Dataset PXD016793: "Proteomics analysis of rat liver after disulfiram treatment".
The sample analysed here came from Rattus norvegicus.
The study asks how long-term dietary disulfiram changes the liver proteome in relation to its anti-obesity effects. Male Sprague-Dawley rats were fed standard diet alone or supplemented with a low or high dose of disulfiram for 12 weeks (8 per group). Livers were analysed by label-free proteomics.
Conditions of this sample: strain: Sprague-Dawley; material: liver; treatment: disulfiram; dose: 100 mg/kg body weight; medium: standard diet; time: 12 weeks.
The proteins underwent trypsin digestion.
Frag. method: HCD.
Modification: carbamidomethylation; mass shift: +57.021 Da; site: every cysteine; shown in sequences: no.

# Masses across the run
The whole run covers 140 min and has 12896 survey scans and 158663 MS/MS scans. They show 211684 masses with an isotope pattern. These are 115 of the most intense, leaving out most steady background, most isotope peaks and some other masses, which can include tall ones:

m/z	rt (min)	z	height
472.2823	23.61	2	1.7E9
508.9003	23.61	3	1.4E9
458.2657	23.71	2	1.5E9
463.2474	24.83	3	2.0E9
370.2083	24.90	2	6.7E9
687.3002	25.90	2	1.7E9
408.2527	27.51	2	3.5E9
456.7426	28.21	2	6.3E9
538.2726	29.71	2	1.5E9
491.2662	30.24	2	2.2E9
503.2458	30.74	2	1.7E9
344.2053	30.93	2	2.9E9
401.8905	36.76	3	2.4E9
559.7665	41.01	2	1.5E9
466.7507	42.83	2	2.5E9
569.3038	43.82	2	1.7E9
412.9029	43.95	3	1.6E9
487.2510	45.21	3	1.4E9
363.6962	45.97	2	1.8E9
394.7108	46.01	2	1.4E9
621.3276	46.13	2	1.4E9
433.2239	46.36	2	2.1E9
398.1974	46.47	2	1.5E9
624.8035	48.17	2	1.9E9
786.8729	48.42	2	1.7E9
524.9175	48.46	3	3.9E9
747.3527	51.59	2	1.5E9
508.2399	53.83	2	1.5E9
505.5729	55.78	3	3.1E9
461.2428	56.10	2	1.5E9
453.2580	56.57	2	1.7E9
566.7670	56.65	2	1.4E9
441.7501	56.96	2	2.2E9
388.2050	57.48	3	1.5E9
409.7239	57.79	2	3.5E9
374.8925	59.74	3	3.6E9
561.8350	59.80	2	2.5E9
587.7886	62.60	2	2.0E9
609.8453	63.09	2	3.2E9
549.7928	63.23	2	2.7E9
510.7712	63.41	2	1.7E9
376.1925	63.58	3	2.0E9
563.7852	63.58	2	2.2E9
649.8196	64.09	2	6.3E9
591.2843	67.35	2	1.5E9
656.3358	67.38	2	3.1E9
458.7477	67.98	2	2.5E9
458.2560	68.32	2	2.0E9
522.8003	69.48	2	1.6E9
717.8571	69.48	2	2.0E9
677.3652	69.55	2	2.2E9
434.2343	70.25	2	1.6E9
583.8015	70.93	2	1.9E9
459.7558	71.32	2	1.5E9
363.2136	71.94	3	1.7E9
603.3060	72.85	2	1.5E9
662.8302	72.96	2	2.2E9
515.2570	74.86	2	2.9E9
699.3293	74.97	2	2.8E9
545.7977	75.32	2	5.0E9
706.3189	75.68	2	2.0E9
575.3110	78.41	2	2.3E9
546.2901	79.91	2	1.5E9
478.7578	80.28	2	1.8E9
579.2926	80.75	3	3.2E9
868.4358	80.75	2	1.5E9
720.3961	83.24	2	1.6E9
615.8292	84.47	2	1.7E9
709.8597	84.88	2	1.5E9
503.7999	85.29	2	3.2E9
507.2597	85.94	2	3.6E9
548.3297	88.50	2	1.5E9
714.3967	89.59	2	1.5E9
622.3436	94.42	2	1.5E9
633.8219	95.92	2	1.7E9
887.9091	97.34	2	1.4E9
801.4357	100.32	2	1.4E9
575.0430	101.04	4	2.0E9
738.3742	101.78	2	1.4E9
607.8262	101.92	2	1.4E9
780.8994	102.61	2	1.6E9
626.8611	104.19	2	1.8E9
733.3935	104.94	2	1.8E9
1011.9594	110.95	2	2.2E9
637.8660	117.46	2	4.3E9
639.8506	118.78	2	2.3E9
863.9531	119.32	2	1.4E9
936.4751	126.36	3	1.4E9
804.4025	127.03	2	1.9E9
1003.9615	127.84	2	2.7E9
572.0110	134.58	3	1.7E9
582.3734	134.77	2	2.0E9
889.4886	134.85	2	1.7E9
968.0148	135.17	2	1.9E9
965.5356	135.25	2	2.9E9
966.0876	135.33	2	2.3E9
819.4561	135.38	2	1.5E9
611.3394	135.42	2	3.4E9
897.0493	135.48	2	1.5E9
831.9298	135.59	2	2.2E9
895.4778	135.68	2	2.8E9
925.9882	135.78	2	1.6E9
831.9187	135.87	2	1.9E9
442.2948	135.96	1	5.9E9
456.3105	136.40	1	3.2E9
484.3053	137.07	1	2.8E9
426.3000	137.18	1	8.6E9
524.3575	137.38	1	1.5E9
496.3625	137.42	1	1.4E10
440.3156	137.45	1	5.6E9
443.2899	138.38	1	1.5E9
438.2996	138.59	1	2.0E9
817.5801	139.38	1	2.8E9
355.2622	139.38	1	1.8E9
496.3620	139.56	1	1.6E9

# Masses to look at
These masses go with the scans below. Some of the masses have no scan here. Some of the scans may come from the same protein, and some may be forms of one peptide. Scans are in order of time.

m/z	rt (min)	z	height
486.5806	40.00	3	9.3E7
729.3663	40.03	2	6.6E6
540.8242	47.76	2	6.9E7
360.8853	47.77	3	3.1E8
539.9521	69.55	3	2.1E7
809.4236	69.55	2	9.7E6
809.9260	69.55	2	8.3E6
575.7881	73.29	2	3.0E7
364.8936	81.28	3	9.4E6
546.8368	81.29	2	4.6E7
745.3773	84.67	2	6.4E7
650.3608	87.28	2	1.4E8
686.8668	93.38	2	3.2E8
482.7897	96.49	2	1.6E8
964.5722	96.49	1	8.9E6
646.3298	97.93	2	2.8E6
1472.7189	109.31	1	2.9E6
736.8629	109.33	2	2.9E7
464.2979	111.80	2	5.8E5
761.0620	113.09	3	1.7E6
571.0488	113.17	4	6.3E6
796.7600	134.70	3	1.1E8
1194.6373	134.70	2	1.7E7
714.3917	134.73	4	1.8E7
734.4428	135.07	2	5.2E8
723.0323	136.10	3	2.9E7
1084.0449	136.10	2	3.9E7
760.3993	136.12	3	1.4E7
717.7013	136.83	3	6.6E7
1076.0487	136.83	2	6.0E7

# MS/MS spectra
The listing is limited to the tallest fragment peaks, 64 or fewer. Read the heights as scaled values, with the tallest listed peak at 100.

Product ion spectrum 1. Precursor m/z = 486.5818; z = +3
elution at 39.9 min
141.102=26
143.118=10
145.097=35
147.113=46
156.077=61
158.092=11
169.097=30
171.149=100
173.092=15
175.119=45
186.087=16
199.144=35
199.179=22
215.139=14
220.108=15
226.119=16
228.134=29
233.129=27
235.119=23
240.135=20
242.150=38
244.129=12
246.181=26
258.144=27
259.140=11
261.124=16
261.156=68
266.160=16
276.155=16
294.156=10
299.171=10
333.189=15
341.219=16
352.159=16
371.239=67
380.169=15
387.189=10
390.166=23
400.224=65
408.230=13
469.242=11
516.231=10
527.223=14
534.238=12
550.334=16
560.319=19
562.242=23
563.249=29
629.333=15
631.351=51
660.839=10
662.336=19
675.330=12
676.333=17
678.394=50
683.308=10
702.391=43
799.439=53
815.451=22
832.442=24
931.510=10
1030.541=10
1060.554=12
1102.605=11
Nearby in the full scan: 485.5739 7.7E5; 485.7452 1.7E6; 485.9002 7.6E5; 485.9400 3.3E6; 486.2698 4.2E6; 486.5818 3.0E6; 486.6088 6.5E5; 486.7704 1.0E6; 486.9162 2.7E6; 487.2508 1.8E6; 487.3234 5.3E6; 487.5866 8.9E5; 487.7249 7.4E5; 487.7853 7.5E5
Top hit: HPYEVGIKEEEK
Confidence: 99%
Other contenders: none found
Source protein: Peroxisomal bifunctional enzyme (Ehhadh, P07896)
Annotation: 147.113 = y1+; 235.119 = b2+; 258.144 = y2-H2O+; 276.155 = y2+; 380.169 = b3-H2O+; 387.189 = y3-H2O+; 516.231 = y4-H2O+; 527.223 = b4+; 534.238 = y4+; 660.839 = y11++; 662.336 = y5+; 683.308 = b6+; 832.442 = y7+; 931.510 = y8+; 1060.554 = y9+

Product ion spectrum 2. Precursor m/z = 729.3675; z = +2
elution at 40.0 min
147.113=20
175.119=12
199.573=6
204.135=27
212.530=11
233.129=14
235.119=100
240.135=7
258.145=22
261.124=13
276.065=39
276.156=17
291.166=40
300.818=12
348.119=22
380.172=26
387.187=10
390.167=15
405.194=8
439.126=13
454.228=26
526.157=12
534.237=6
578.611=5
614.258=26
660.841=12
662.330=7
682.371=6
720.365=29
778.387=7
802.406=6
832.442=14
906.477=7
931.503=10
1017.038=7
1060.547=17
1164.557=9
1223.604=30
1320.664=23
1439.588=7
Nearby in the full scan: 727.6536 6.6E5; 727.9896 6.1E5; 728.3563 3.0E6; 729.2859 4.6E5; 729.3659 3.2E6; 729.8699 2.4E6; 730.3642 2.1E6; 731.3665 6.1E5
The same neutral mass as scan 1, in a different charge state and at about the same time. Shared peaks include scan 1's y1+, y2+, y4+, y5+, y7+, y8+, y9+ and y11++.
Top hit: HPYEVGIKEEEK
Confidence: 99%
Other contenders: none found
Source protein: Peroxisomal bifunctional enzyme (Ehhadh, P07896)
Annotation: 147.113 = y1+; 233.129 = internal PY-CO; 235.119 = b2+; 258.145 = y2-H2O+; 261.124 = internal PY; 276.156 = y2+; 380.172 = b3-H2O+; 387.187 = y3-H2O+; 390.167 = internal PYE; 405.194 = y3+; 534.237 = y4+; 660.841 = y11++; 662.330 = y5+; 720.365 = p-H2O++; 778.387 = b7-H2O+; 832.442 = y7+; 906.477 = b8-H2O+; 931.503 = y8+; 1060.547 = y9+; 1164.557 = b10-H2O+; 1223.604 = y10+; 1320.664 = y11+

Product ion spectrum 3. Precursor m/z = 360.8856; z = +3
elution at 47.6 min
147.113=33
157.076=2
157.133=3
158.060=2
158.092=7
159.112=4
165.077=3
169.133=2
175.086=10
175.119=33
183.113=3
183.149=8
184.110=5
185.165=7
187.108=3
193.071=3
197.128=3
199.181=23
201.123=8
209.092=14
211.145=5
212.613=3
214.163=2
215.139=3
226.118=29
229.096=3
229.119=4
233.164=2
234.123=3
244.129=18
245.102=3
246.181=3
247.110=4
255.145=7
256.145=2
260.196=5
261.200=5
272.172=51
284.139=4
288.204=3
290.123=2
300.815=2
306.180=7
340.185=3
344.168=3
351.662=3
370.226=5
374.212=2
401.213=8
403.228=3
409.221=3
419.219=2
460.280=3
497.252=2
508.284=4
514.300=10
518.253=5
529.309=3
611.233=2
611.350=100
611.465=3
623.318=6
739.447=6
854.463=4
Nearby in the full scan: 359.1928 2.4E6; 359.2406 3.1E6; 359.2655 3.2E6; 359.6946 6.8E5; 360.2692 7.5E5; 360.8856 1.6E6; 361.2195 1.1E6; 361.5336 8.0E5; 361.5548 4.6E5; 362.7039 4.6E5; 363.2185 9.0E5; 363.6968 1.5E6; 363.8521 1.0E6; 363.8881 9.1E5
Top hit: IIDKPIEPR
Confidence: 99%
Other contenders: none found
Source protein: Peroxisomal bifunctional enzyme (Ehhadh, P07896)
Annotation: 158.092 = y1-NH3+; 175.119 = y1+; 183.149 = internal PI-CO; 199.181 = a2+; 201.123 = internal ID-CO; 211.145 = internal PI; 229.119 = internal ID; 244.129 = internal DK; 255.145 = y2-NH3+; 272.172 = y2+; 306.180 = y5++; 340.185 = internal PIE; 370.226 = y6++; 401.213 = y3+; 514.300 = y4+; 611.350 = y5+; 739.447 = y6+

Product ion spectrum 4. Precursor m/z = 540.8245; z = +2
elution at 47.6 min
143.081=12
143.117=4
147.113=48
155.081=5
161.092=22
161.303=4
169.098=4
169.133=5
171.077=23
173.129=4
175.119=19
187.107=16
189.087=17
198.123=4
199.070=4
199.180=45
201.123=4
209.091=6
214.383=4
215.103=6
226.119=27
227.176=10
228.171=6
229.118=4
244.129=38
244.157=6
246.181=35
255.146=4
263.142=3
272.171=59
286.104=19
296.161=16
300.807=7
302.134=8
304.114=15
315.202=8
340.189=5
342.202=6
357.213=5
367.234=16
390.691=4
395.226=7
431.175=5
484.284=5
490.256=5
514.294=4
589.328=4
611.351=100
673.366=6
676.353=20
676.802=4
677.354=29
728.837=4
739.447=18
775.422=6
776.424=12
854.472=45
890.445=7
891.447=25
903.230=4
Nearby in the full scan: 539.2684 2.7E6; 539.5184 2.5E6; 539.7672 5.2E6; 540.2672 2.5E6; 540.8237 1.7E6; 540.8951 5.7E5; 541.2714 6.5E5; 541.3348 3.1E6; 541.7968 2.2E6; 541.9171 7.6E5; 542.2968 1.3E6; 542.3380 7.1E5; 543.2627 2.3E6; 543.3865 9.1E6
The same neutral mass as scan 3, in a different charge state and at about the same time. Recurring here: that scan's y1+, y2+, y4+, y5+ and y6+.
Top hit: IIDKPIEPR
Confidence: 99%
Other contenders: none found
Source protein: Peroxisomal bifunctional enzyme (Ehhadh, P07896)
Annotation: 175.119 = y1+; 199.180 = a2+; 227.176 = b2+; 255.146 = y2-NH3+; 272.171 = y2+; 340.189 = internal PIE; 342.202 = b3+; 357.213 = internal IDK; 484.284 = y8++; 514.294 = y4+; 611.351 = y5+; 739.447 = y6+; 854.472 = y7+

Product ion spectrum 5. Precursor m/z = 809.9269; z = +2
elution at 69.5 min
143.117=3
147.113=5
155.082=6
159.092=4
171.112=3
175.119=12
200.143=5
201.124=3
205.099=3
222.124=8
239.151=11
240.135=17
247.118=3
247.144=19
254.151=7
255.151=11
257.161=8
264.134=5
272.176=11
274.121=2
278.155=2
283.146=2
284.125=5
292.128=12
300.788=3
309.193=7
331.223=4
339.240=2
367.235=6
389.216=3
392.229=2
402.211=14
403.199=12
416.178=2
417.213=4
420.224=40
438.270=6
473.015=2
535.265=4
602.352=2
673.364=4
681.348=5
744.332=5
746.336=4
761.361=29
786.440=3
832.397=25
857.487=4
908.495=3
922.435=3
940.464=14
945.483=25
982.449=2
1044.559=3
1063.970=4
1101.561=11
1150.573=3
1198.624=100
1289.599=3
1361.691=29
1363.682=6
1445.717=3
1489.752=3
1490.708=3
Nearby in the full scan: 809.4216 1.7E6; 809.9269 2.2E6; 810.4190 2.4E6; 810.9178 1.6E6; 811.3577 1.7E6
Top hit: KQYPGVLAPETCVR selected as M+1
Confidence: 99%
Other contenders: none found
Source protein: Peroxisomal bifunctional enzyme (Ehhadh, P07896)
Annotation: 155.082 = internal PG; 175.119 = y1+; 239.151 = b2-H2O+; 240.135 = b2-NH3+; 254.151 = internal PGV; 257.161 = b2+; 264.134 = internal QY-CO; 292.128 = internal QY; 367.235 = internal PGVL; 392.229 = a3+; 402.211 = b3-H2O+; 403.199 = b3-NH3+; 417.213 = internal YPGV; 420.224 = b3+; 438.270 = internal PGVLA; 535.265 = y4+; 673.364 = b6+; 681.348 = y12++; 744.332 = y6-NH3+; 761.361 = y6+; 832.397 = y7+; 857.487 = b8+; 945.483 = y8+; 1044.559 = y9+; 1198.624 = y11+; 1361.691 = y12+; 1489.752 = y13+

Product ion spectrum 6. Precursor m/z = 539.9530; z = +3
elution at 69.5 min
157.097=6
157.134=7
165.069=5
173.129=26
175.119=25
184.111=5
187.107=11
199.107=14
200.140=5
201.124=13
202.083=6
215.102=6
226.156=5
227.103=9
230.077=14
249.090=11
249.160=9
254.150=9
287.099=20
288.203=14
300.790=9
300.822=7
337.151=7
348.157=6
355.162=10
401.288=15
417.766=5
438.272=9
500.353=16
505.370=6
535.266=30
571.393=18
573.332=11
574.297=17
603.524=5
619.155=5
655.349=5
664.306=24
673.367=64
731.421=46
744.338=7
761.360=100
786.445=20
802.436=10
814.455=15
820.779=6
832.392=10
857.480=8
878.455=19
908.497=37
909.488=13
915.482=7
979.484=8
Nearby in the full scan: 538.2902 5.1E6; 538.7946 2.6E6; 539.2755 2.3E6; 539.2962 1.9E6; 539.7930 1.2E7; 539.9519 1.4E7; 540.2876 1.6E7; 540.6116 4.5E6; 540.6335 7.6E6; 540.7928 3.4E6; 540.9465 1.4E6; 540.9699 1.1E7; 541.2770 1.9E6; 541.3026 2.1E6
Top hit: KQYPGVLAPETCVR
Confidence: 99%
Other contenders: none found
Source protein: Peroxisomal bifunctional enzyme (Ehhadh, P07896)
Annotation: 175.119 = y1+; 254.150 = internal PGV; 438.272 = internal PGVLA; 535.266 = y4+; 574.297 = b5+; 655.349 = b6-H2O+; 664.306 = y5+; 673.367 = b6+; 744.338 = y6-NH3+; 761.360 = y6+; 786.445 = b7+; 832.392 = y7+; 857.480 = b8+
Looks chimeric with: VTM(ox)CAVLLR, charge 2, m/z 539.79; its peaks: 201.124 = b2+; 288.203 = y2+; 348.157 = b3+; 401.288 = y3+; 500.353 = y4+; 571.393 = y5+; 731.421 = y6+; 878.455 = y7+

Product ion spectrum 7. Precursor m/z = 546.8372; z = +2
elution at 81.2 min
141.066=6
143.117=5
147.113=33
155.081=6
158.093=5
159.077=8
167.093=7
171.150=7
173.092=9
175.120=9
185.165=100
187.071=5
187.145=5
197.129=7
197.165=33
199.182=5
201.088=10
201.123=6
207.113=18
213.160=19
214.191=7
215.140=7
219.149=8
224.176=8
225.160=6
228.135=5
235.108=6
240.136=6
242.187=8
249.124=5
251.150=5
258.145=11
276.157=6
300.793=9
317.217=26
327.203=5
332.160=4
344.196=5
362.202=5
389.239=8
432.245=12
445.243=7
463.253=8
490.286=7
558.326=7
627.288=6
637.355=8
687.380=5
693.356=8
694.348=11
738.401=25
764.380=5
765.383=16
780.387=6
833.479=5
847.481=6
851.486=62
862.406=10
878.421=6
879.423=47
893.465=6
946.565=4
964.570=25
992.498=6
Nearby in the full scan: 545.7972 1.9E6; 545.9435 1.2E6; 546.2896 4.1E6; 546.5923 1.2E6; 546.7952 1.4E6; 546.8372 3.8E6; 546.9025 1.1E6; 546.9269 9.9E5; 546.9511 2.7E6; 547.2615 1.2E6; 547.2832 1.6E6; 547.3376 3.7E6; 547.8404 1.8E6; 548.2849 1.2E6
Top hit: KIITFTLEK
Confidence: 99%
Other contenders: none found
Source protein: Peroxisomal bifunctional enzyme (Ehhadh, P07896)
Annotation: 147.113 = y1+; 214.191 = a2+; 224.176 = b2-H2O+; 225.160 = b2-NH3+; 242.187 = b2+; 258.145 = y2-H2O+; 276.157 = y2+; 389.239 = y3+; 463.253 = internal ITFT; 490.286 = y4+; 637.355 = y5+; 738.401 = y6+; 833.479 = y7-H2O+; 851.486 = y7+; 946.565 = b8+; 964.570 = y8+
Looks chimeric with: VINAFDDGLK, charge 2, m/z 546.29; its peaks: 213.160 = b2+; 317.217 = y3+; 327.203 = b3+; 432.245 = y4+; 879.423 = y8+; 992.498 = y9+

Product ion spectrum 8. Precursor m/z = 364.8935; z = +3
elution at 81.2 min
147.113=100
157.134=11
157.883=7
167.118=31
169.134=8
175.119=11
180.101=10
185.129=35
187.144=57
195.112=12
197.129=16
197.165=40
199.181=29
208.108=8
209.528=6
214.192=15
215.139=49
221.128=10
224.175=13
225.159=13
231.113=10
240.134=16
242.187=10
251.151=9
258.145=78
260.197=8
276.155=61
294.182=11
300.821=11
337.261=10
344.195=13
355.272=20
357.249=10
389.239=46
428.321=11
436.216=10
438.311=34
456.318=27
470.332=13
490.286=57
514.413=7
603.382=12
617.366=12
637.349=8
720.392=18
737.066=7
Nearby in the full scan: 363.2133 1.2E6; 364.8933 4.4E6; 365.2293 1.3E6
The same neutral mass as scan 7, at another charge and at about the same time. Shared peaks include that scan's b2+, y1+, y2+, y3+, y4+ and y5+.
Top hit: KIITFTLEK
Confidence: 99%
Other contenders: none found
Source protein: Peroxisomal bifunctional enzyme (Ehhadh, P07896)
Annotation: 147.113 = y1+; 169.134 = b3-H2O++; 187.144 = internal IT-CO; 197.129 = internal IT-H2O; 214.192 = a2+; 215.139 = internal IT; 224.175 = b2-H2O+; 225.159 = b2-NH3+; 242.187 = b2+; 258.145 = y2-H2O+; 276.155 = y2+; 337.261 = b3-H2O+; 355.272 = b3+; 389.239 = y3+; 428.321 = a4+; 438.311 = b4-H2O+; 456.318 = b4+; 490.286 = y4+; 603.382 = b5+; 637.349 = y5+; 720.392 = y6-H2O+

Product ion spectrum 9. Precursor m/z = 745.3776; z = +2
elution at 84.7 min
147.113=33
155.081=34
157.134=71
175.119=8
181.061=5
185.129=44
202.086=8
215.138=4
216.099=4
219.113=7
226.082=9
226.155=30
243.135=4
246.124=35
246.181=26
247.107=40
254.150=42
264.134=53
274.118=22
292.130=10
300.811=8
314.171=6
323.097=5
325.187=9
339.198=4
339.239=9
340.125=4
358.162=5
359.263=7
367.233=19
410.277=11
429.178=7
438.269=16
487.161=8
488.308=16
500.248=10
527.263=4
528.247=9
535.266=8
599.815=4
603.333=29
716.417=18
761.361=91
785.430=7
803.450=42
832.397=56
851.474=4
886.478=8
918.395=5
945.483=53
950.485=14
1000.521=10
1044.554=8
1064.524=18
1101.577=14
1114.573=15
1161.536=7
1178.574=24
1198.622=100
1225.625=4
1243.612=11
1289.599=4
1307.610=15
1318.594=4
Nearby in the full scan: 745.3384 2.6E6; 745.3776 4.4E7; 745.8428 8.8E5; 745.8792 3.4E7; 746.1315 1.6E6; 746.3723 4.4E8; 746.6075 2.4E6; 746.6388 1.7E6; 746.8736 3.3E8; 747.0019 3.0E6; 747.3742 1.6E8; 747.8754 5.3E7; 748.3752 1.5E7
Against scan 6, the neutral mass is about 128.10 Da lighter. The peaks in common include that scan's y1+, y4+, y6+ and y7+.
Top hit: QYPGVLAPETCVR
Confidence: 99%
Other contenders: none found
Source protein: Peroxisomal bifunctional enzyme (Ehhadh, P07896)
Annotation: 175.119 = y1+; 254.150 = internal PGV; 264.134 = a2+; 274.118 = b2-H2O+; 292.130 = b2+; 367.233 = internal PGVL; 429.178 = b4-NH3+; 438.269 = internal PGVLA; 527.263 = b5-H2O+; 528.247 = b5-NH3+; 535.266 = y4+; 599.815 = y11++; 761.361 = y6+; 832.397 = y7+; 945.483 = y8+; 1044.554 = y9+; 1101.577 = y10+; 1198.622 = y11+
Looks chimeric with: ALENNM(ox)SLDEIVK, charge 2, m/z 746.37; its peaks: 147.113 = y1+; 185.129 = b2+; 246.181 = y2+; 314.171 = b3+; 359.263 = y3+; 488.308 = y4+; 603.333 = y5+; 716.417 = y6+; 803.450 = y7+; 950.485 = y8+; 1064.524 = y9+; 1178.574 = y10+; 1307.610 = y11+

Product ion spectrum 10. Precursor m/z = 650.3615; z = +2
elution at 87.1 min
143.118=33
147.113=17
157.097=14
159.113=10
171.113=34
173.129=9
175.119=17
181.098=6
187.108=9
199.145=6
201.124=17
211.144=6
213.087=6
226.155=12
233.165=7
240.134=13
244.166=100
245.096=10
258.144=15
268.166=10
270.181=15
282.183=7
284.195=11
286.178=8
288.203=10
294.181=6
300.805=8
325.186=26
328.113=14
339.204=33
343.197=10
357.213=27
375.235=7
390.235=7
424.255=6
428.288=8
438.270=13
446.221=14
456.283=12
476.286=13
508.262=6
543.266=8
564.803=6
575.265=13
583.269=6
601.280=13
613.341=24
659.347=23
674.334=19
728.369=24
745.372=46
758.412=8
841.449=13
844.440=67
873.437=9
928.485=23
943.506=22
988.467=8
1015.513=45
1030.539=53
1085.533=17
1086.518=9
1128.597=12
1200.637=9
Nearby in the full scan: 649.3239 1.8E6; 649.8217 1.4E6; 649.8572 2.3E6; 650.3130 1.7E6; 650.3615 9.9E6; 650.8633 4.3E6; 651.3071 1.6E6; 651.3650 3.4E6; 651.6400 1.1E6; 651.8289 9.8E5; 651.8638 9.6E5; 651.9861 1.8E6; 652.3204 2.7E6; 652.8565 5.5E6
Top hit: VGISVVAVESDPK
Confidence: 99%
Other contenders: none found
Source protein: Peroxisomal bifunctional enzyme (Ehhadh, P07896)
Annotation: 143.118 = internal GI-CO; 147.113 = y1+; 157.097 = b2+; 159.113 = internal SV-CO; 171.113 = internal GI; 173.129 = internal IS-CO; 187.108 = internal SV; 199.145 = internal VV; 201.124 = internal IS; 213.087 = internal DP; 226.155 = y2-H2O+; 240.134 = internal GIS-H2O; 244.166 = y2+; 258.144 = internal GIS; 268.166 = internal SVV-H2O; 270.181 = b3+; 286.178 = internal SVV; 339.204 = b4-H2O+; 357.213 = b4+; 428.288 = a5+; 438.270 = b5-H2O+; 446.221 = y4+; 456.283 = b5+; 575.265 = y5+; 674.334 = y6+; 745.372 = y7+; 844.440 = y8+; 943.506 = y9+; 1030.539 = y10+; 1200.637 = y12+
Looks chimeric with: VNPDDVGGEALGR, charge 2, m/z 649.82; its peaks: 175.119 = y1+; 659.347 = y7+; 758.412 = y8+; 873.437 = y9+; 988.467 = y10+

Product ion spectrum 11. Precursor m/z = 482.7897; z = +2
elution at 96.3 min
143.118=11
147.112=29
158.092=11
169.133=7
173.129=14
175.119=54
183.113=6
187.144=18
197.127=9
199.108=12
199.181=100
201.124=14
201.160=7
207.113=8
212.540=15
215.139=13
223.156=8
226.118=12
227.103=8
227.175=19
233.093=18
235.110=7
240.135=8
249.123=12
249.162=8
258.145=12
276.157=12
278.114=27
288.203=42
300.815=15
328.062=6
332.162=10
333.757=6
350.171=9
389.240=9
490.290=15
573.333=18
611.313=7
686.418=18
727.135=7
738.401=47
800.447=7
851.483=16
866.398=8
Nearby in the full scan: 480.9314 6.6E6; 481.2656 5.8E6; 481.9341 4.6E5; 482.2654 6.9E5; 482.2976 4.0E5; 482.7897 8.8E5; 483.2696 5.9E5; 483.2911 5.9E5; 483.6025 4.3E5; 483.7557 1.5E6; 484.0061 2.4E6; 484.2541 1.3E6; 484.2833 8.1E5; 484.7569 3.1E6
Relative to scan 8, this peptide measures about 128.09 Da lighter. Recurring here: that scan's y1+, y2+, y3+ and y4+. Shifted by that mass: scan 8's b3+ to 227.175 (b2+ here).
Top hit: IITFTLEK
Confidence: 99%
Other contenders: none found
Source protein: Peroxisomal bifunctional enzyme (Ehhadh, P07896)
Annotation: 147.112 = y1+; 199.181 = a2+; 227.175 = b2+; 258.145 = y2-H2O+; 276.157 = y2+; 332.162 = internal TFT-H2O; 350.171 = internal TFT; 389.240 = y3+; 490.290 = y4+; 738.401 = y6+; 800.447 = b7-H2O+; 851.483 = y7+

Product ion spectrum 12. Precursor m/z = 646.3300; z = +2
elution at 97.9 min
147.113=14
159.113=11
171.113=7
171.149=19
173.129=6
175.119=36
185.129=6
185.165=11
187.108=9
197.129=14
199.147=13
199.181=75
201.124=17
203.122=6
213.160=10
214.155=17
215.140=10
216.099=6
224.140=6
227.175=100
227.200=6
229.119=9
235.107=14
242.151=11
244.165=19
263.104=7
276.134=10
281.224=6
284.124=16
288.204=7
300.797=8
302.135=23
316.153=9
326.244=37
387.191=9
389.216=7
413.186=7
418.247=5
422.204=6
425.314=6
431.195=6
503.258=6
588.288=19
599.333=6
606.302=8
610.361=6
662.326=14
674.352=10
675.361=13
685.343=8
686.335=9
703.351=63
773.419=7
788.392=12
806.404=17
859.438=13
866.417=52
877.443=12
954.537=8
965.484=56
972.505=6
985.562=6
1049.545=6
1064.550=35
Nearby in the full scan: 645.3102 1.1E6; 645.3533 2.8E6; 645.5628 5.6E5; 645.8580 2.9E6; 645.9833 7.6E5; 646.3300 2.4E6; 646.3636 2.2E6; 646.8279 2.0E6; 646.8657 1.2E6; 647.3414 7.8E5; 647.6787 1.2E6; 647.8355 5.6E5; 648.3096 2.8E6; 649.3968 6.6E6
Top hit: VSDLAGLDVGW(diox)K
Confidence: 85%
Other contenders: none found
Source protein: Peroxisomal bifunctional enzyme (Ehhadh, P07896)
Annotation: 147.113 = y1+; 159.113 = a2+; 187.108 = b2+; 284.124 = b3-H2O+; 302.135 = b3+; 422.204 = y3+; 503.258 = y4-H2O+; 588.288 = y11-NH3++; 788.392 = y7-H2O+; 806.404 = y7+; 859.438 = y8-H2O+; 877.443 = y8+

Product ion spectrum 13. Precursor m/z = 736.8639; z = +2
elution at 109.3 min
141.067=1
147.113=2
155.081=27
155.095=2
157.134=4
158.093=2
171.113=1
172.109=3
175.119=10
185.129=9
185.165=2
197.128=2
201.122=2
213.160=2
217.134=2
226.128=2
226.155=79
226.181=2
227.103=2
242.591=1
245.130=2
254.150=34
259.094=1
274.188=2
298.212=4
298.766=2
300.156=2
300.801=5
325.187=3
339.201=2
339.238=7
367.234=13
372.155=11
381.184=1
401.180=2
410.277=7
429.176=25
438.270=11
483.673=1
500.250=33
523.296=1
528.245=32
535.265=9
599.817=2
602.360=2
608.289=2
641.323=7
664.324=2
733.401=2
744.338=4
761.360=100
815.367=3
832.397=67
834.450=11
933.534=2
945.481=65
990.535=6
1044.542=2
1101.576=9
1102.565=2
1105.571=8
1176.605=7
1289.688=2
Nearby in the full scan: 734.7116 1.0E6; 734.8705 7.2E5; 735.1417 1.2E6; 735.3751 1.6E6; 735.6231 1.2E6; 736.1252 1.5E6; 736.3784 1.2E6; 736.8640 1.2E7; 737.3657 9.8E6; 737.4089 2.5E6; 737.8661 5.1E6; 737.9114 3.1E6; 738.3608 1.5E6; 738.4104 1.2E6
Relative to scan 9, the neutral mass is about 17.03 Da lighter. Shared peaks include that scan's y1+, y4+, y6+, y7+, y8+, y9+, y10+ and y11++.
Top hit: (pyro)-QYPGVLAPETCVR
Confidence: 99%
Other contenders: none found
Source protein: Peroxisomal bifunctional enzyme (Ehhadh, P07896)
Annotation: 155.081 = internal PG; 158.093 = y1-NH3+; 175.119 = y1+; 185.165 = internal VL-CO; 213.160 = internal VL; 227.103 = internal PE; 254.150 = internal PGV; 274.188 = y2+; 367.234 = internal PGVL; 372.155 = b3+; 381.184 = y6++; 401.180 = a4+; 429.176 = b4+; 438.270 = internal PGVLA; 500.250 = a5+; 528.245 = b5+; 535.265 = y4+; 599.817 = y11++; 641.323 = b6+; 744.338 = y6-NH3+; 761.360 = y6+; 815.367 = y7-NH3+; 832.397 = y7+; 945.481 = y8+; 1044.542 = y9+; 1101.576 = y10+
Looks chimeric with: LALADGVTMQVTVR, charge 2, m/z 737.41; its peaks: 185.129 = b2+; 298.212 = b3+; 602.360 = y5+; 733.401 = y6+; 834.450 = y7+; 990.535 = y9+; 1105.571 = y10+; 1176.605 = y11+; 1289.688 = y12+

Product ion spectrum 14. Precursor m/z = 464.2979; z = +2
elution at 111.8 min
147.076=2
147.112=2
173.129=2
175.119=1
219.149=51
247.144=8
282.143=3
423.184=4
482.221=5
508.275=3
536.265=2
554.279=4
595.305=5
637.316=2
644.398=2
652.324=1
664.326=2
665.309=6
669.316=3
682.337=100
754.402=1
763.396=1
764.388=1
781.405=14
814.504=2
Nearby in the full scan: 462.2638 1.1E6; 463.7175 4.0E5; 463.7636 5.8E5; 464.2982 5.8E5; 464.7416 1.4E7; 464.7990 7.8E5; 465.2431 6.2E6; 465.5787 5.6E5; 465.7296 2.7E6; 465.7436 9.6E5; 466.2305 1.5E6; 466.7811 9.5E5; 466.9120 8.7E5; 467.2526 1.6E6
Top hit: LGILDAVVK
Confidence: 90%
Other contenders: none found
Source protein: Peroxisomal bifunctional enzyme (Ehhadh, P07896)
Annotation: 147.112 = y1+; 644.398 = y6+; 814.504 = y8+

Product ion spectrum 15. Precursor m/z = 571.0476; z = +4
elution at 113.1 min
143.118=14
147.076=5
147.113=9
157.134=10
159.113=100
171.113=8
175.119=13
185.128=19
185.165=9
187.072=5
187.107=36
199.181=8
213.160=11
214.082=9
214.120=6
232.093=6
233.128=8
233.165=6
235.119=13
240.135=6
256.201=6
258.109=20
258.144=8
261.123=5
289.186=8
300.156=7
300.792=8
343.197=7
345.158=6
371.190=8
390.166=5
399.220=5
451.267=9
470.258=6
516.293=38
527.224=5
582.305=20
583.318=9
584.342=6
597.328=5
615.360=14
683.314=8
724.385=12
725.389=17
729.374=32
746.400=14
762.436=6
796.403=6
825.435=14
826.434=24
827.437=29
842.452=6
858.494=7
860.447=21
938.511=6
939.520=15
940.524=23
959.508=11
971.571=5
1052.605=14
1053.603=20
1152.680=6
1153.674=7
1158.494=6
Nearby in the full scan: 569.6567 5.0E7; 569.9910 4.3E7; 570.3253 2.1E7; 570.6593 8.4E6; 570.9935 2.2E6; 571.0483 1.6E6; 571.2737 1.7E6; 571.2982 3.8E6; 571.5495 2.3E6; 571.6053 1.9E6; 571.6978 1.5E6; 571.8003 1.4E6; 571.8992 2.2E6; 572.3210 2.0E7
Relative to scan 1, this peptide measures about 823.44 Da heavier. Shared peaks include scan 1's b2+, b4+ and b6+.
Top hit: HPYEVGIKEEEKLFMYLR
Confidence: 99%
Other contenders: none found
Source protein: Peroxisomal bifunctional enzyme (Ehhadh, P07896)
Annotation: 175.119 = y1+; 235.119 = b2+; 451.267 = y3+; 527.224 = b4+; 582.305 = y4+; 683.314 = b6+; 729.374 = y5+; 796.403 = b7+; 825.435 = y6-NH3+; 842.452 = y6+

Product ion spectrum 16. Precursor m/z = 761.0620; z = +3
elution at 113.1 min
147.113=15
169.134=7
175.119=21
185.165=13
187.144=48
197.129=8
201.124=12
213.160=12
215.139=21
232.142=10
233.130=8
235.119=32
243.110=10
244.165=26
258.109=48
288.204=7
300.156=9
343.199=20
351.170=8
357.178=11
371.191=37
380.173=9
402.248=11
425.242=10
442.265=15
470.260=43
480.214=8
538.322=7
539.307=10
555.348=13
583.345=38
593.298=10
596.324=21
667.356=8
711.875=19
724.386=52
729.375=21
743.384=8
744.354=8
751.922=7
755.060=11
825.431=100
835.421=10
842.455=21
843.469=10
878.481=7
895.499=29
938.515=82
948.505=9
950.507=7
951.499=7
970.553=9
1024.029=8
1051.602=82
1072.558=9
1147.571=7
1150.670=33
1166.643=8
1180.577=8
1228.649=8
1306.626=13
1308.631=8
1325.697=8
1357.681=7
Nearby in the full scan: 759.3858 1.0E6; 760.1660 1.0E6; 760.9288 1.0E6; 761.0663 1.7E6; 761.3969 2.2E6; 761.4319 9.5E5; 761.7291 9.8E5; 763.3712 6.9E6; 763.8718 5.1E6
Same neutral mass as scan 15, at another charge and at about the same time. The peaks in common include that scan's b2+, y1+, y5+ and y6+.
Top hit: HPYEVGIKEEEKLFMYLR
Confidence: 99%
Other contenders: none found
Source protein: Peroxisomal bifunctional enzyme (Ehhadh, P07896)
Annotation: 175.119 = y1+; 235.119 = b2+; 288.204 = y2+; 380.173 = b3-H2O+; 729.375 = y5+; 743.384 = y11++; 755.060 = p-H2O+++; 825.431 = y6-NH3+; 842.455 = y6+; 970.553 = y7+; 1024.029 = y16++; 1072.558 = y17++; 1228.649 = y9+; 1357.681 = y10+

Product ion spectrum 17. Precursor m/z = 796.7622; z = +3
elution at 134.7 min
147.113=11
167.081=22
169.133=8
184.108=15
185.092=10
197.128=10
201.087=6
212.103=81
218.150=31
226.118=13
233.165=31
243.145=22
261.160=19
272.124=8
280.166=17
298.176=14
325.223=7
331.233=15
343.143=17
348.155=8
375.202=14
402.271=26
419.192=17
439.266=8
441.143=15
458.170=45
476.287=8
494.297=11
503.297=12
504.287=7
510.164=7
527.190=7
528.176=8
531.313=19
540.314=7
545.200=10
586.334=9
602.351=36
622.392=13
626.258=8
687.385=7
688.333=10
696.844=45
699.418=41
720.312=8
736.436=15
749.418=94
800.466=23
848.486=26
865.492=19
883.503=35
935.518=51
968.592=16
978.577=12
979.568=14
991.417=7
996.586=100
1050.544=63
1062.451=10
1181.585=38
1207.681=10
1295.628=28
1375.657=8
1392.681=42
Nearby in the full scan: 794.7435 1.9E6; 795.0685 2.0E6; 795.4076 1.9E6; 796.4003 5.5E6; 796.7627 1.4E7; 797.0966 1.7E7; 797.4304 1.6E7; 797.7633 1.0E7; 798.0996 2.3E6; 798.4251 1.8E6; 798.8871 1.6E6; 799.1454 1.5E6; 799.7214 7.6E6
Top hit: IFNKPVPSLPNMDSVFAEAIAK
Confidence: 99%
Other contenders: none found
Source protein: Peroxisomal bifunctional enzyme (Ehhadh, P07896)
Annotation: 147.113 = y1+; 167.081 = internal PS-H2O; 169.133 = internal PV-CO; 184.108 = internal PN-CO; 185.092 = internal PS; 197.128 = internal PV; 201.087 = internal AE; 212.103 = internal PN; 218.150 = y2+; 233.165 = a2+; 243.145 = internal NK; 261.160 = b2+; 272.124 = internal AEA; 280.166 = internal PSL-H2O; 298.176 = internal PSL; 325.223 = internal KPV; 331.233 = y3+; 343.143 = internal PNM; 348.155 = internal FAE; 375.202 = b3+; 402.271 = y4+; 419.192 = internal FAEA; 439.266 = internal NKPV; 458.170 = internal PNMD; 494.297 = internal PVPSL; 503.297 = b4+; 531.313 = y5+; 545.200 = internal PNMDS; 602.351 = y6+; 688.333 = y13-NH3++; 696.844 = y13++; 699.418 = b6+; 749.418 = y7+; 848.486 = y8+; 865.492 = b8-H2O+; 883.503 = b8+; 935.518 = y9+; 968.592 = a9+; 978.577 = b9-H2O+; 979.568 = b9-NH3+; 996.586 = b9+; 1050.544 = y10+; 1181.585 = y11+; 1207.681 = b11+; 1295.628 = y12+; 1375.657 = y13-NH3+; 1392.681 = y13+

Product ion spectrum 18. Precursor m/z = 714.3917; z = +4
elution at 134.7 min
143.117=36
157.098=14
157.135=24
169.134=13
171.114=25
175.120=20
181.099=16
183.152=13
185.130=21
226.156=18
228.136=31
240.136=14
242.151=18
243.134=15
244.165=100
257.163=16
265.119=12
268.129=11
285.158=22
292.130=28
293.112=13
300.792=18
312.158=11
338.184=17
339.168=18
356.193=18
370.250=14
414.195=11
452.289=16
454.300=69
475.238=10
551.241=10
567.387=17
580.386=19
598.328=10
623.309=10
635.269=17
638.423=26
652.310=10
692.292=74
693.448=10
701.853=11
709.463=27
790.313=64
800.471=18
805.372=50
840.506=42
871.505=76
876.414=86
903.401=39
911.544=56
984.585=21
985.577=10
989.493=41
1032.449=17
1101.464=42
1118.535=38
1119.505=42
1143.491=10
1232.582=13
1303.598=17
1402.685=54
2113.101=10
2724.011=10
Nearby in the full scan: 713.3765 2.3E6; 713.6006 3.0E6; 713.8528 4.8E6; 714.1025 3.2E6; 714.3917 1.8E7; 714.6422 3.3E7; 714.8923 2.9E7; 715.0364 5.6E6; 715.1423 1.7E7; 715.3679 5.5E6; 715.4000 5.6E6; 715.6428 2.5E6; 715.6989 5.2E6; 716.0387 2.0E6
Top hit: YQKPVLAAIQGVALGGGLELALGCHYR
Confidence: 99%
Other contenders: none found
Source protein: Peroxisomal bifunctional enzyme (Ehhadh, P07896)
Annotation: 175.120 = y1+; 228.136 = internal GVA; 242.151 = internal ALG; 285.158 = internal QGV; 292.130 = b2+; 338.184 = y2+; 356.193 = internal QGVA; 452.289 = internal PVLAA; 475.238 = y3+; 598.328 = b5-H2O+; 635.269 = y4+; 692.292 = y5+; 701.853 = y13++; 800.471 = b7+; 805.372 = y6+; 871.505 = b8+; 876.414 = y7+; 984.585 = b9+; 989.493 = y8+; 1118.535 = y9+; 1402.685 = y13+

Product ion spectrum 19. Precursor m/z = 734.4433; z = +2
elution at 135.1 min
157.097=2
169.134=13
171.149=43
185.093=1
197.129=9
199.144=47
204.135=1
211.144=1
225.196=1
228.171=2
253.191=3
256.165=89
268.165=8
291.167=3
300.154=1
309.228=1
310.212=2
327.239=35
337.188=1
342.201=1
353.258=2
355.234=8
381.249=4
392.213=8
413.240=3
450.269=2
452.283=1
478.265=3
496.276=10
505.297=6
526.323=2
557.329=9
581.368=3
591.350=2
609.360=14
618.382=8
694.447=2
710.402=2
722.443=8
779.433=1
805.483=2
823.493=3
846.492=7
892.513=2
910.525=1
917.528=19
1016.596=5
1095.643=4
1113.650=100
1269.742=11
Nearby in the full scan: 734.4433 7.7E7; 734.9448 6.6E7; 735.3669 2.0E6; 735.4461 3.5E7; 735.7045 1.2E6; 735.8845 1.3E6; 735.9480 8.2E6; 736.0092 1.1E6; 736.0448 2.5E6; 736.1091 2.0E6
Top hit: VVGVPVALDLITSGK
Confidence: 99%
Other contenders: none found
Source protein: Peroxisomal bifunctional enzyme (Ehhadh, P07896)
Annotation: 157.097 = internal VG; 169.134 = internal VP-CO; 171.149 = a2+; 197.129 = internal VP; 199.144 = b2+; 204.135 = y2+; 228.171 = a3+; 256.165 = b3+; 268.165 = internal PVA; 291.167 = y3+; 300.154 = internal ALD; 327.239 = a4+; 342.201 = internal LDL; 355.234 = b4+; 381.249 = internal PVAL; 392.213 = y4+; 413.240 = internal ALDL; 452.283 = b5+; 496.276 = internal PVALD; 505.297 = y5+; 557.329 = y11++; 609.360 = internal PVALDL; 618.382 = y6+; 846.492 = y8+; 917.528 = y9+; 1016.596 = y10+; 1095.643 = y11-H2O+; 1113.650 = y11+; 1269.742 = y13+

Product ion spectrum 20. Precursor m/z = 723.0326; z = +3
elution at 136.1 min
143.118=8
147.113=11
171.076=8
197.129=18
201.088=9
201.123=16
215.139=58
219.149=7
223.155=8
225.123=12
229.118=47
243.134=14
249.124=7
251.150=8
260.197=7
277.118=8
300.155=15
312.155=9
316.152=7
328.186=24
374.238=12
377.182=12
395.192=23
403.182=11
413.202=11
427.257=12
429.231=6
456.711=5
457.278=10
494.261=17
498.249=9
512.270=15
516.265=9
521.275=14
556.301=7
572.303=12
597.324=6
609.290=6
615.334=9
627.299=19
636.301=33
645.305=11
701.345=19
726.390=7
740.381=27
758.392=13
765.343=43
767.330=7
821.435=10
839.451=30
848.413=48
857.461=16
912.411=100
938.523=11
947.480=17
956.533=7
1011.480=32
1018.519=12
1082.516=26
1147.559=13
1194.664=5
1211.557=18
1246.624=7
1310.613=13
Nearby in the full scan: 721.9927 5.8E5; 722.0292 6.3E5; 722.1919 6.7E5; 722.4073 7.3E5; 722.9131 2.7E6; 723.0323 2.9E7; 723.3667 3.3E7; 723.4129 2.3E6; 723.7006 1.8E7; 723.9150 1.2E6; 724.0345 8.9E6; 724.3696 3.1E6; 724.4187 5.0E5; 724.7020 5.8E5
Top hit: ELSTVDLVVEAVFEDM(ox)NLK
Confidence: 99%
Other contenders: none found
Source protein: Peroxisomal bifunctional enzyme (Ehhadh, P07896)
Annotation: 147.113 = y1+; 201.088 = internal EA; 201.123 = internal LS; 215.139 = a2+; 225.123 = b2-H2O+; 229.118 = internal DL; 243.134 = b2+; 249.124 = internal FE-CO; 260.197 = y2+; 277.118 = internal FE; 300.155 = internal VEA; 312.155 = b3-H2O+; 316.152 = internal TVD; 328.186 = internal VDL; 374.238 = y3+; 403.182 = internal STVD; 413.202 = b4-H2O+; 427.257 = internal VDLV; 429.231 = internal TVDL; 456.711 = y7++; 457.278 = y4-CH4SO+; 512.270 = b5-H2O+; 521.275 = y4+; 572.303 = y5-CH4SO+; 627.299 = b6-H2O+; 636.301 = y5+; 645.305 = b6+; 701.345 = y6-CH4SO+; 740.381 = b7-H2O+; 758.392 = b7+; 765.343 = y6+; 839.451 = b8-H2O+; 848.413 = y7-CH4SO+; 857.461 = b8+; 912.411 = y7+; 938.523 = b9-H2O+; 947.480 = y8-CH4SO+; 956.533 = b9+; 1011.480 = y8+; 1018.519 = y9-CH4SO+; 1082.516 = y9+; 1147.559 = y10-CH4SO+; 1211.557 = y10+; 1246.624 = y11-CH4SO+

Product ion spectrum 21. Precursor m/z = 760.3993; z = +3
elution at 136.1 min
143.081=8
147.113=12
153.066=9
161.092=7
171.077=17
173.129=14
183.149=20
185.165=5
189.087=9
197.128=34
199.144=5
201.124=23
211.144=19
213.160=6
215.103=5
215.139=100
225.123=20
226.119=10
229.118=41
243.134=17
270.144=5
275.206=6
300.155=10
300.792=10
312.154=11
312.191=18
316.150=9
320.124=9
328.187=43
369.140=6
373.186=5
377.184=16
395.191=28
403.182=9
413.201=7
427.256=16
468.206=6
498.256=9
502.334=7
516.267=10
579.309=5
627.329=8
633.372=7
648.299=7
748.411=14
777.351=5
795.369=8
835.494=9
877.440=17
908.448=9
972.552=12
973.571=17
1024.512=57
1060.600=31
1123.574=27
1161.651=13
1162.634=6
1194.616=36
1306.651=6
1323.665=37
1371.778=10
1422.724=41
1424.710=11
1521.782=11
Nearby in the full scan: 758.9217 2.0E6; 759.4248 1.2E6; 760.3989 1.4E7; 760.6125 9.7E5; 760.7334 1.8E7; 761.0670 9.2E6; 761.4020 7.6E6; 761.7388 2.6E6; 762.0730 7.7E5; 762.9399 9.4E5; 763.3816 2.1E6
Against scan 20, the neutral mass is about 112.10 Da heavier. Shared peaks include that scan's b2+ and y1+. Shifted by that mass: that scan's y4+ to 633.372 (y5+ here), y5+ to 748.411 (y6+ here), y6+ to 877.440 (y7+ here), y7+ to 1024.512 (y8+ here), y8+ to 1123.574 (y9+ here).
Top hit: ELSTVDLVVEAVFEDMNLKK
Confidence: 99%
Other contenders: none found
Source protein: Peroxisomal bifunctional enzyme (Ehhadh, P07896)
Annotation: 147.113 = y1+; 161.092 = internal ST-CO; 171.077 = internal ST-H2O; 173.129 = internal LS-CO; 185.165 = internal LV-CO; 189.087 = internal ST; 199.144 = internal VV; 201.124 = internal LS; 213.160 = internal LV; 215.103 = internal VD; 215.139 = a2+; 225.123 = b2-H2O+; 229.118 = internal DL; 243.134 = b2+; 275.206 = y2+; 300.155 = internal VEA; 312.154 = b3-H2O+; 316.150 = internal TVD; 328.187 = internal VDL; 403.182 = internal STVD; 413.201 = b4-H2O+; 427.256 = internal VDLV; 502.334 = y4+; 633.372 = y5+; 748.411 = y6+; 877.440 = y7+; 1024.512 = y8+; 1123.574 = y9+; 1194.616 = y10+; 1306.651 = y11-NH3+; 1323.665 = y11+; 1422.724 = y12+; 1521.782 = y13+

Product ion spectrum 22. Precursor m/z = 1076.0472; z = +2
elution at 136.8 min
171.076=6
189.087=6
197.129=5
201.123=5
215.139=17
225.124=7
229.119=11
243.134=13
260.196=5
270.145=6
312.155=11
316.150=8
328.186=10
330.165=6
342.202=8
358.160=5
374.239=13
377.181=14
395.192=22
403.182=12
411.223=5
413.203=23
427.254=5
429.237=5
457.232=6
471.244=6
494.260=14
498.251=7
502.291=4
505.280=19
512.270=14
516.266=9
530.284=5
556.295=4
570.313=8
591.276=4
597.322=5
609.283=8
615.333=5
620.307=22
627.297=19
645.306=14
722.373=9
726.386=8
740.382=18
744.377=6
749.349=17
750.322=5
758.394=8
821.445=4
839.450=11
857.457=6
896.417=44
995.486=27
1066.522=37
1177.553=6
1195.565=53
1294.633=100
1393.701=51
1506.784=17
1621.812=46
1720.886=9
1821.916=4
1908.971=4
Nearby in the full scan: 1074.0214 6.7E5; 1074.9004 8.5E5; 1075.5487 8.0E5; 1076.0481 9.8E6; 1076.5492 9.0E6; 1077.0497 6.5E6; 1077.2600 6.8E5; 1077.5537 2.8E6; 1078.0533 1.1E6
Relative to scan 20, this peptide measures about 16.00 Da lighter. Shared peaks include that scan's b2+, b6+, b7+, b8+, y2+ and y3+. Moved by the same mass: scan 20's y4+ to 505.280, y5+ to 620.307, y6+ to 749.349, y7+ to 896.417, y8+ to 995.486.
Top hit: ELSTVDLVVEAVFEDMNLK
Confidence: 99%
Other contenders: none found
Source protein: Peroxisomal bifunctional enzyme (Ehhadh, P07896)
Annotation: 171.076 = internal ST-H2O; 189.087 = internal ST; 201.123 = internal LS; 215.139 = a2+; 225.124 = b2-H2O+; 229.119 = internal DL; 243.134 = b2+; 260.196 = y2+; 312.155 = b3-H2O+; 316.150 = internal TVD; 328.186 = internal VDL; 330.165 = b3+; 374.239 = y3+; 403.182 = internal STVD; 413.203 = b4-H2O+; 427.254 = internal VDLV; 429.237 = internal TVDL; 505.280 = y4+; 512.270 = b5-H2O+; 530.284 = b5+; 620.307 = y5+; 627.297 = b6-H2O+; 645.306 = b6+; 740.382 = b7-H2O+; 749.349 = y6+; 758.394 = b7+; 839.450 = b8-H2O+; 857.457 = b8+; 896.417 = y7+; 995.486 = y8+; 1066.522 = y9+; 1177.553 = y10-H2O+; 1195.565 = y10+; 1294.633 = y11+; 1393.701 = y12+; 1506.784 = y13+; 1621.812 = y14+; 1720.886 = y15+; 1821.916 = y16+; 1908.971 = y17+

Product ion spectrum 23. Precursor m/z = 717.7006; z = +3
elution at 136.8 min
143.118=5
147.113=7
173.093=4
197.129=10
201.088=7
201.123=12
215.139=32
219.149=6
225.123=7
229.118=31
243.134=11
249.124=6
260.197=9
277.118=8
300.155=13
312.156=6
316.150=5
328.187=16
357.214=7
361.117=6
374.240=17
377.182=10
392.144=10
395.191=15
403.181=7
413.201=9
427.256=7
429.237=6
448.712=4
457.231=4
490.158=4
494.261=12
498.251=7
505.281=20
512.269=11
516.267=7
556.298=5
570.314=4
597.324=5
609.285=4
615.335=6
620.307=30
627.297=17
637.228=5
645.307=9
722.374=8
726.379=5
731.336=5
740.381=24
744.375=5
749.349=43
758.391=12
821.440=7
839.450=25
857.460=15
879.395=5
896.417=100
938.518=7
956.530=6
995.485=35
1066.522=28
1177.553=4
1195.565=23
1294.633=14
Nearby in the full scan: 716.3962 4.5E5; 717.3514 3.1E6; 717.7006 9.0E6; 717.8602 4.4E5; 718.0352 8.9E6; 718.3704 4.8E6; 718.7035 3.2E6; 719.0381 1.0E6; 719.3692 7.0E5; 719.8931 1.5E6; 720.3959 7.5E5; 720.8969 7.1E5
The same neutral mass as scan 22, at another charge and at about the same time. Shared peaks include scan 22's y4+, y5+, y6+, y7+, y8+, y9+, y10+ and y11+.
Top hit: ELSTVDLVVEAVFEDMNLK
Confidence: 99%
Other contenders: none found
Source protein: Peroxisomal bifunctional enzyme (Ehhadh, P07896)
Annotation: 147.113 = y1+; 173.093 = internal EA-CO; 201.088 = internal EA; 201.123 = internal LS; 215.139 = a2+; 225.123 = b2-H2O+; 229.118 = internal DL; 243.134 = b2+; 249.124 = internal FE-CO; 260.197 = y2+; 277.118 = internal FE; 300.155 = internal VEA; 312.156 = b3-H2O+; 316.150 = internal TVD; 328.187 = internal VDL; 357.214 = y3-NH3+; 361.117 = internal DMN; 374.240 = y3+; 392.144 = internal FED; 403.181 = internal STVD; 413.201 = b4-H2O+; 427.256 = internal VDLV; 429.237 = internal TVDL; 448.712 = y7++; 490.158 = internal EDMN; 498.251 = y8++; 505.281 = y4+; 512.269 = b5-H2O+; 620.307 = y5+; 627.297 = b6-H2O+; 645.307 = b6+; 731.336 = y6-H2O+; 740.381 = b7-H2O+; 749.349 = y6+; 758.391 = b7+; 839.450 = b8-H2O+; 857.460 = b8+; 879.395 = y7-NH3+; 896.417 = y7+; 938.518 = b9-H2O+; 956.530 = b9+; 995.485 = y8+; 1066.522 = y9+; 1177.553 = y10-H2O+; 1195.565 = y10+; 1294.633 = y11+

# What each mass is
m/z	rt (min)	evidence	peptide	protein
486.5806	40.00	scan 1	HPYEVGIKEEEK	Ehhadh
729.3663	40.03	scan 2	HPYEVGIKEEEK	Ehhadh
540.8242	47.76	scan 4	IIDKPIEPR	Ehhadh
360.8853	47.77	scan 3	IIDKPIEPR	Ehhadh
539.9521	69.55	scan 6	KQYPGVLAPETCVR	Ehhadh
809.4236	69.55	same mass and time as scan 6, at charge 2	KQYPGVLAPETCVR	Ehhadh
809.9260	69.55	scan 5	KQYPGVLAPETCVR selected as M+1	Ehhadh
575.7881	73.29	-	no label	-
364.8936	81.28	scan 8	KIITFTLEK	Ehhadh
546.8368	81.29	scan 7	KIITFTLEK	Ehhadh
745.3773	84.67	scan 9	QYPGVLAPETCVR	Ehhadh
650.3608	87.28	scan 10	VGISVVAVESDPK	Ehhadh
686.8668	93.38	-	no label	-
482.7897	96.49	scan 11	IITFTLEK	Ehhadh
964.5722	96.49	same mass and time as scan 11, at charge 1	IITFTLEK	Ehhadh
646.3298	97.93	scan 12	VSDLAGLDVGW(diox)K	Ehhadh
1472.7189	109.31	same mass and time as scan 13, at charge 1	(pyro)-QYPGVLAPETCVR	Ehhadh
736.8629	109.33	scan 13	(pyro)-QYPGVLAPETCVR	Ehhadh
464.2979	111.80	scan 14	LGILDAVVK	Ehhadh
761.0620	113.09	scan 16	HPYEVGIKEEEKLFMYLR	Ehhadh
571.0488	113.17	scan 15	HPYEVGIKEEEKLFMYLR	Ehhadh
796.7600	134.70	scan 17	IFNKPVPSLPNMDSVFAEAIAK	Ehhadh
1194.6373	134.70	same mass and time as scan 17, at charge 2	IFNKPVPSLPNMDSVFAEAIAK	Ehhadh
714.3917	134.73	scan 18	YQKPVLAAIQGVALGGGLELALGCHYR	Ehhadh
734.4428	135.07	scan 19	VVGVPVALDLITSGK	Ehhadh
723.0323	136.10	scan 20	ELSTVDLVVEAVFEDM(ox)NLK	Ehhadh
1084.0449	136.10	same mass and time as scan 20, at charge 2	ELSTVDLVVEAVFEDM(ox)NLK	Ehhadh
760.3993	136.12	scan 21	ELSTVDLVVEAVFEDMNLKK	Ehhadh
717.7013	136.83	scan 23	ELSTVDLVVEAVFEDMNLK	Ehhadh
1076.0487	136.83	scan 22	ELSTVDLVVEAVFEDMNLK	Ehhadh

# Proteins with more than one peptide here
- Scans 1, 2, 3, 4, 5, 6, 7, 8, 9, 10, 11, 12, 13, 14, 15, 16, 17, 18, 19, 20, 21, 22 and 23: 15 peptides of Peroxisomal bifunctional enzyme (Ehhadh, P07896). These scans cover residues 85-111, 141-155, 165-173, 187-195, 197-218, 221-234, 242-259, 318-330, 337-345, 370-389 and 520-531 of its 722 residues.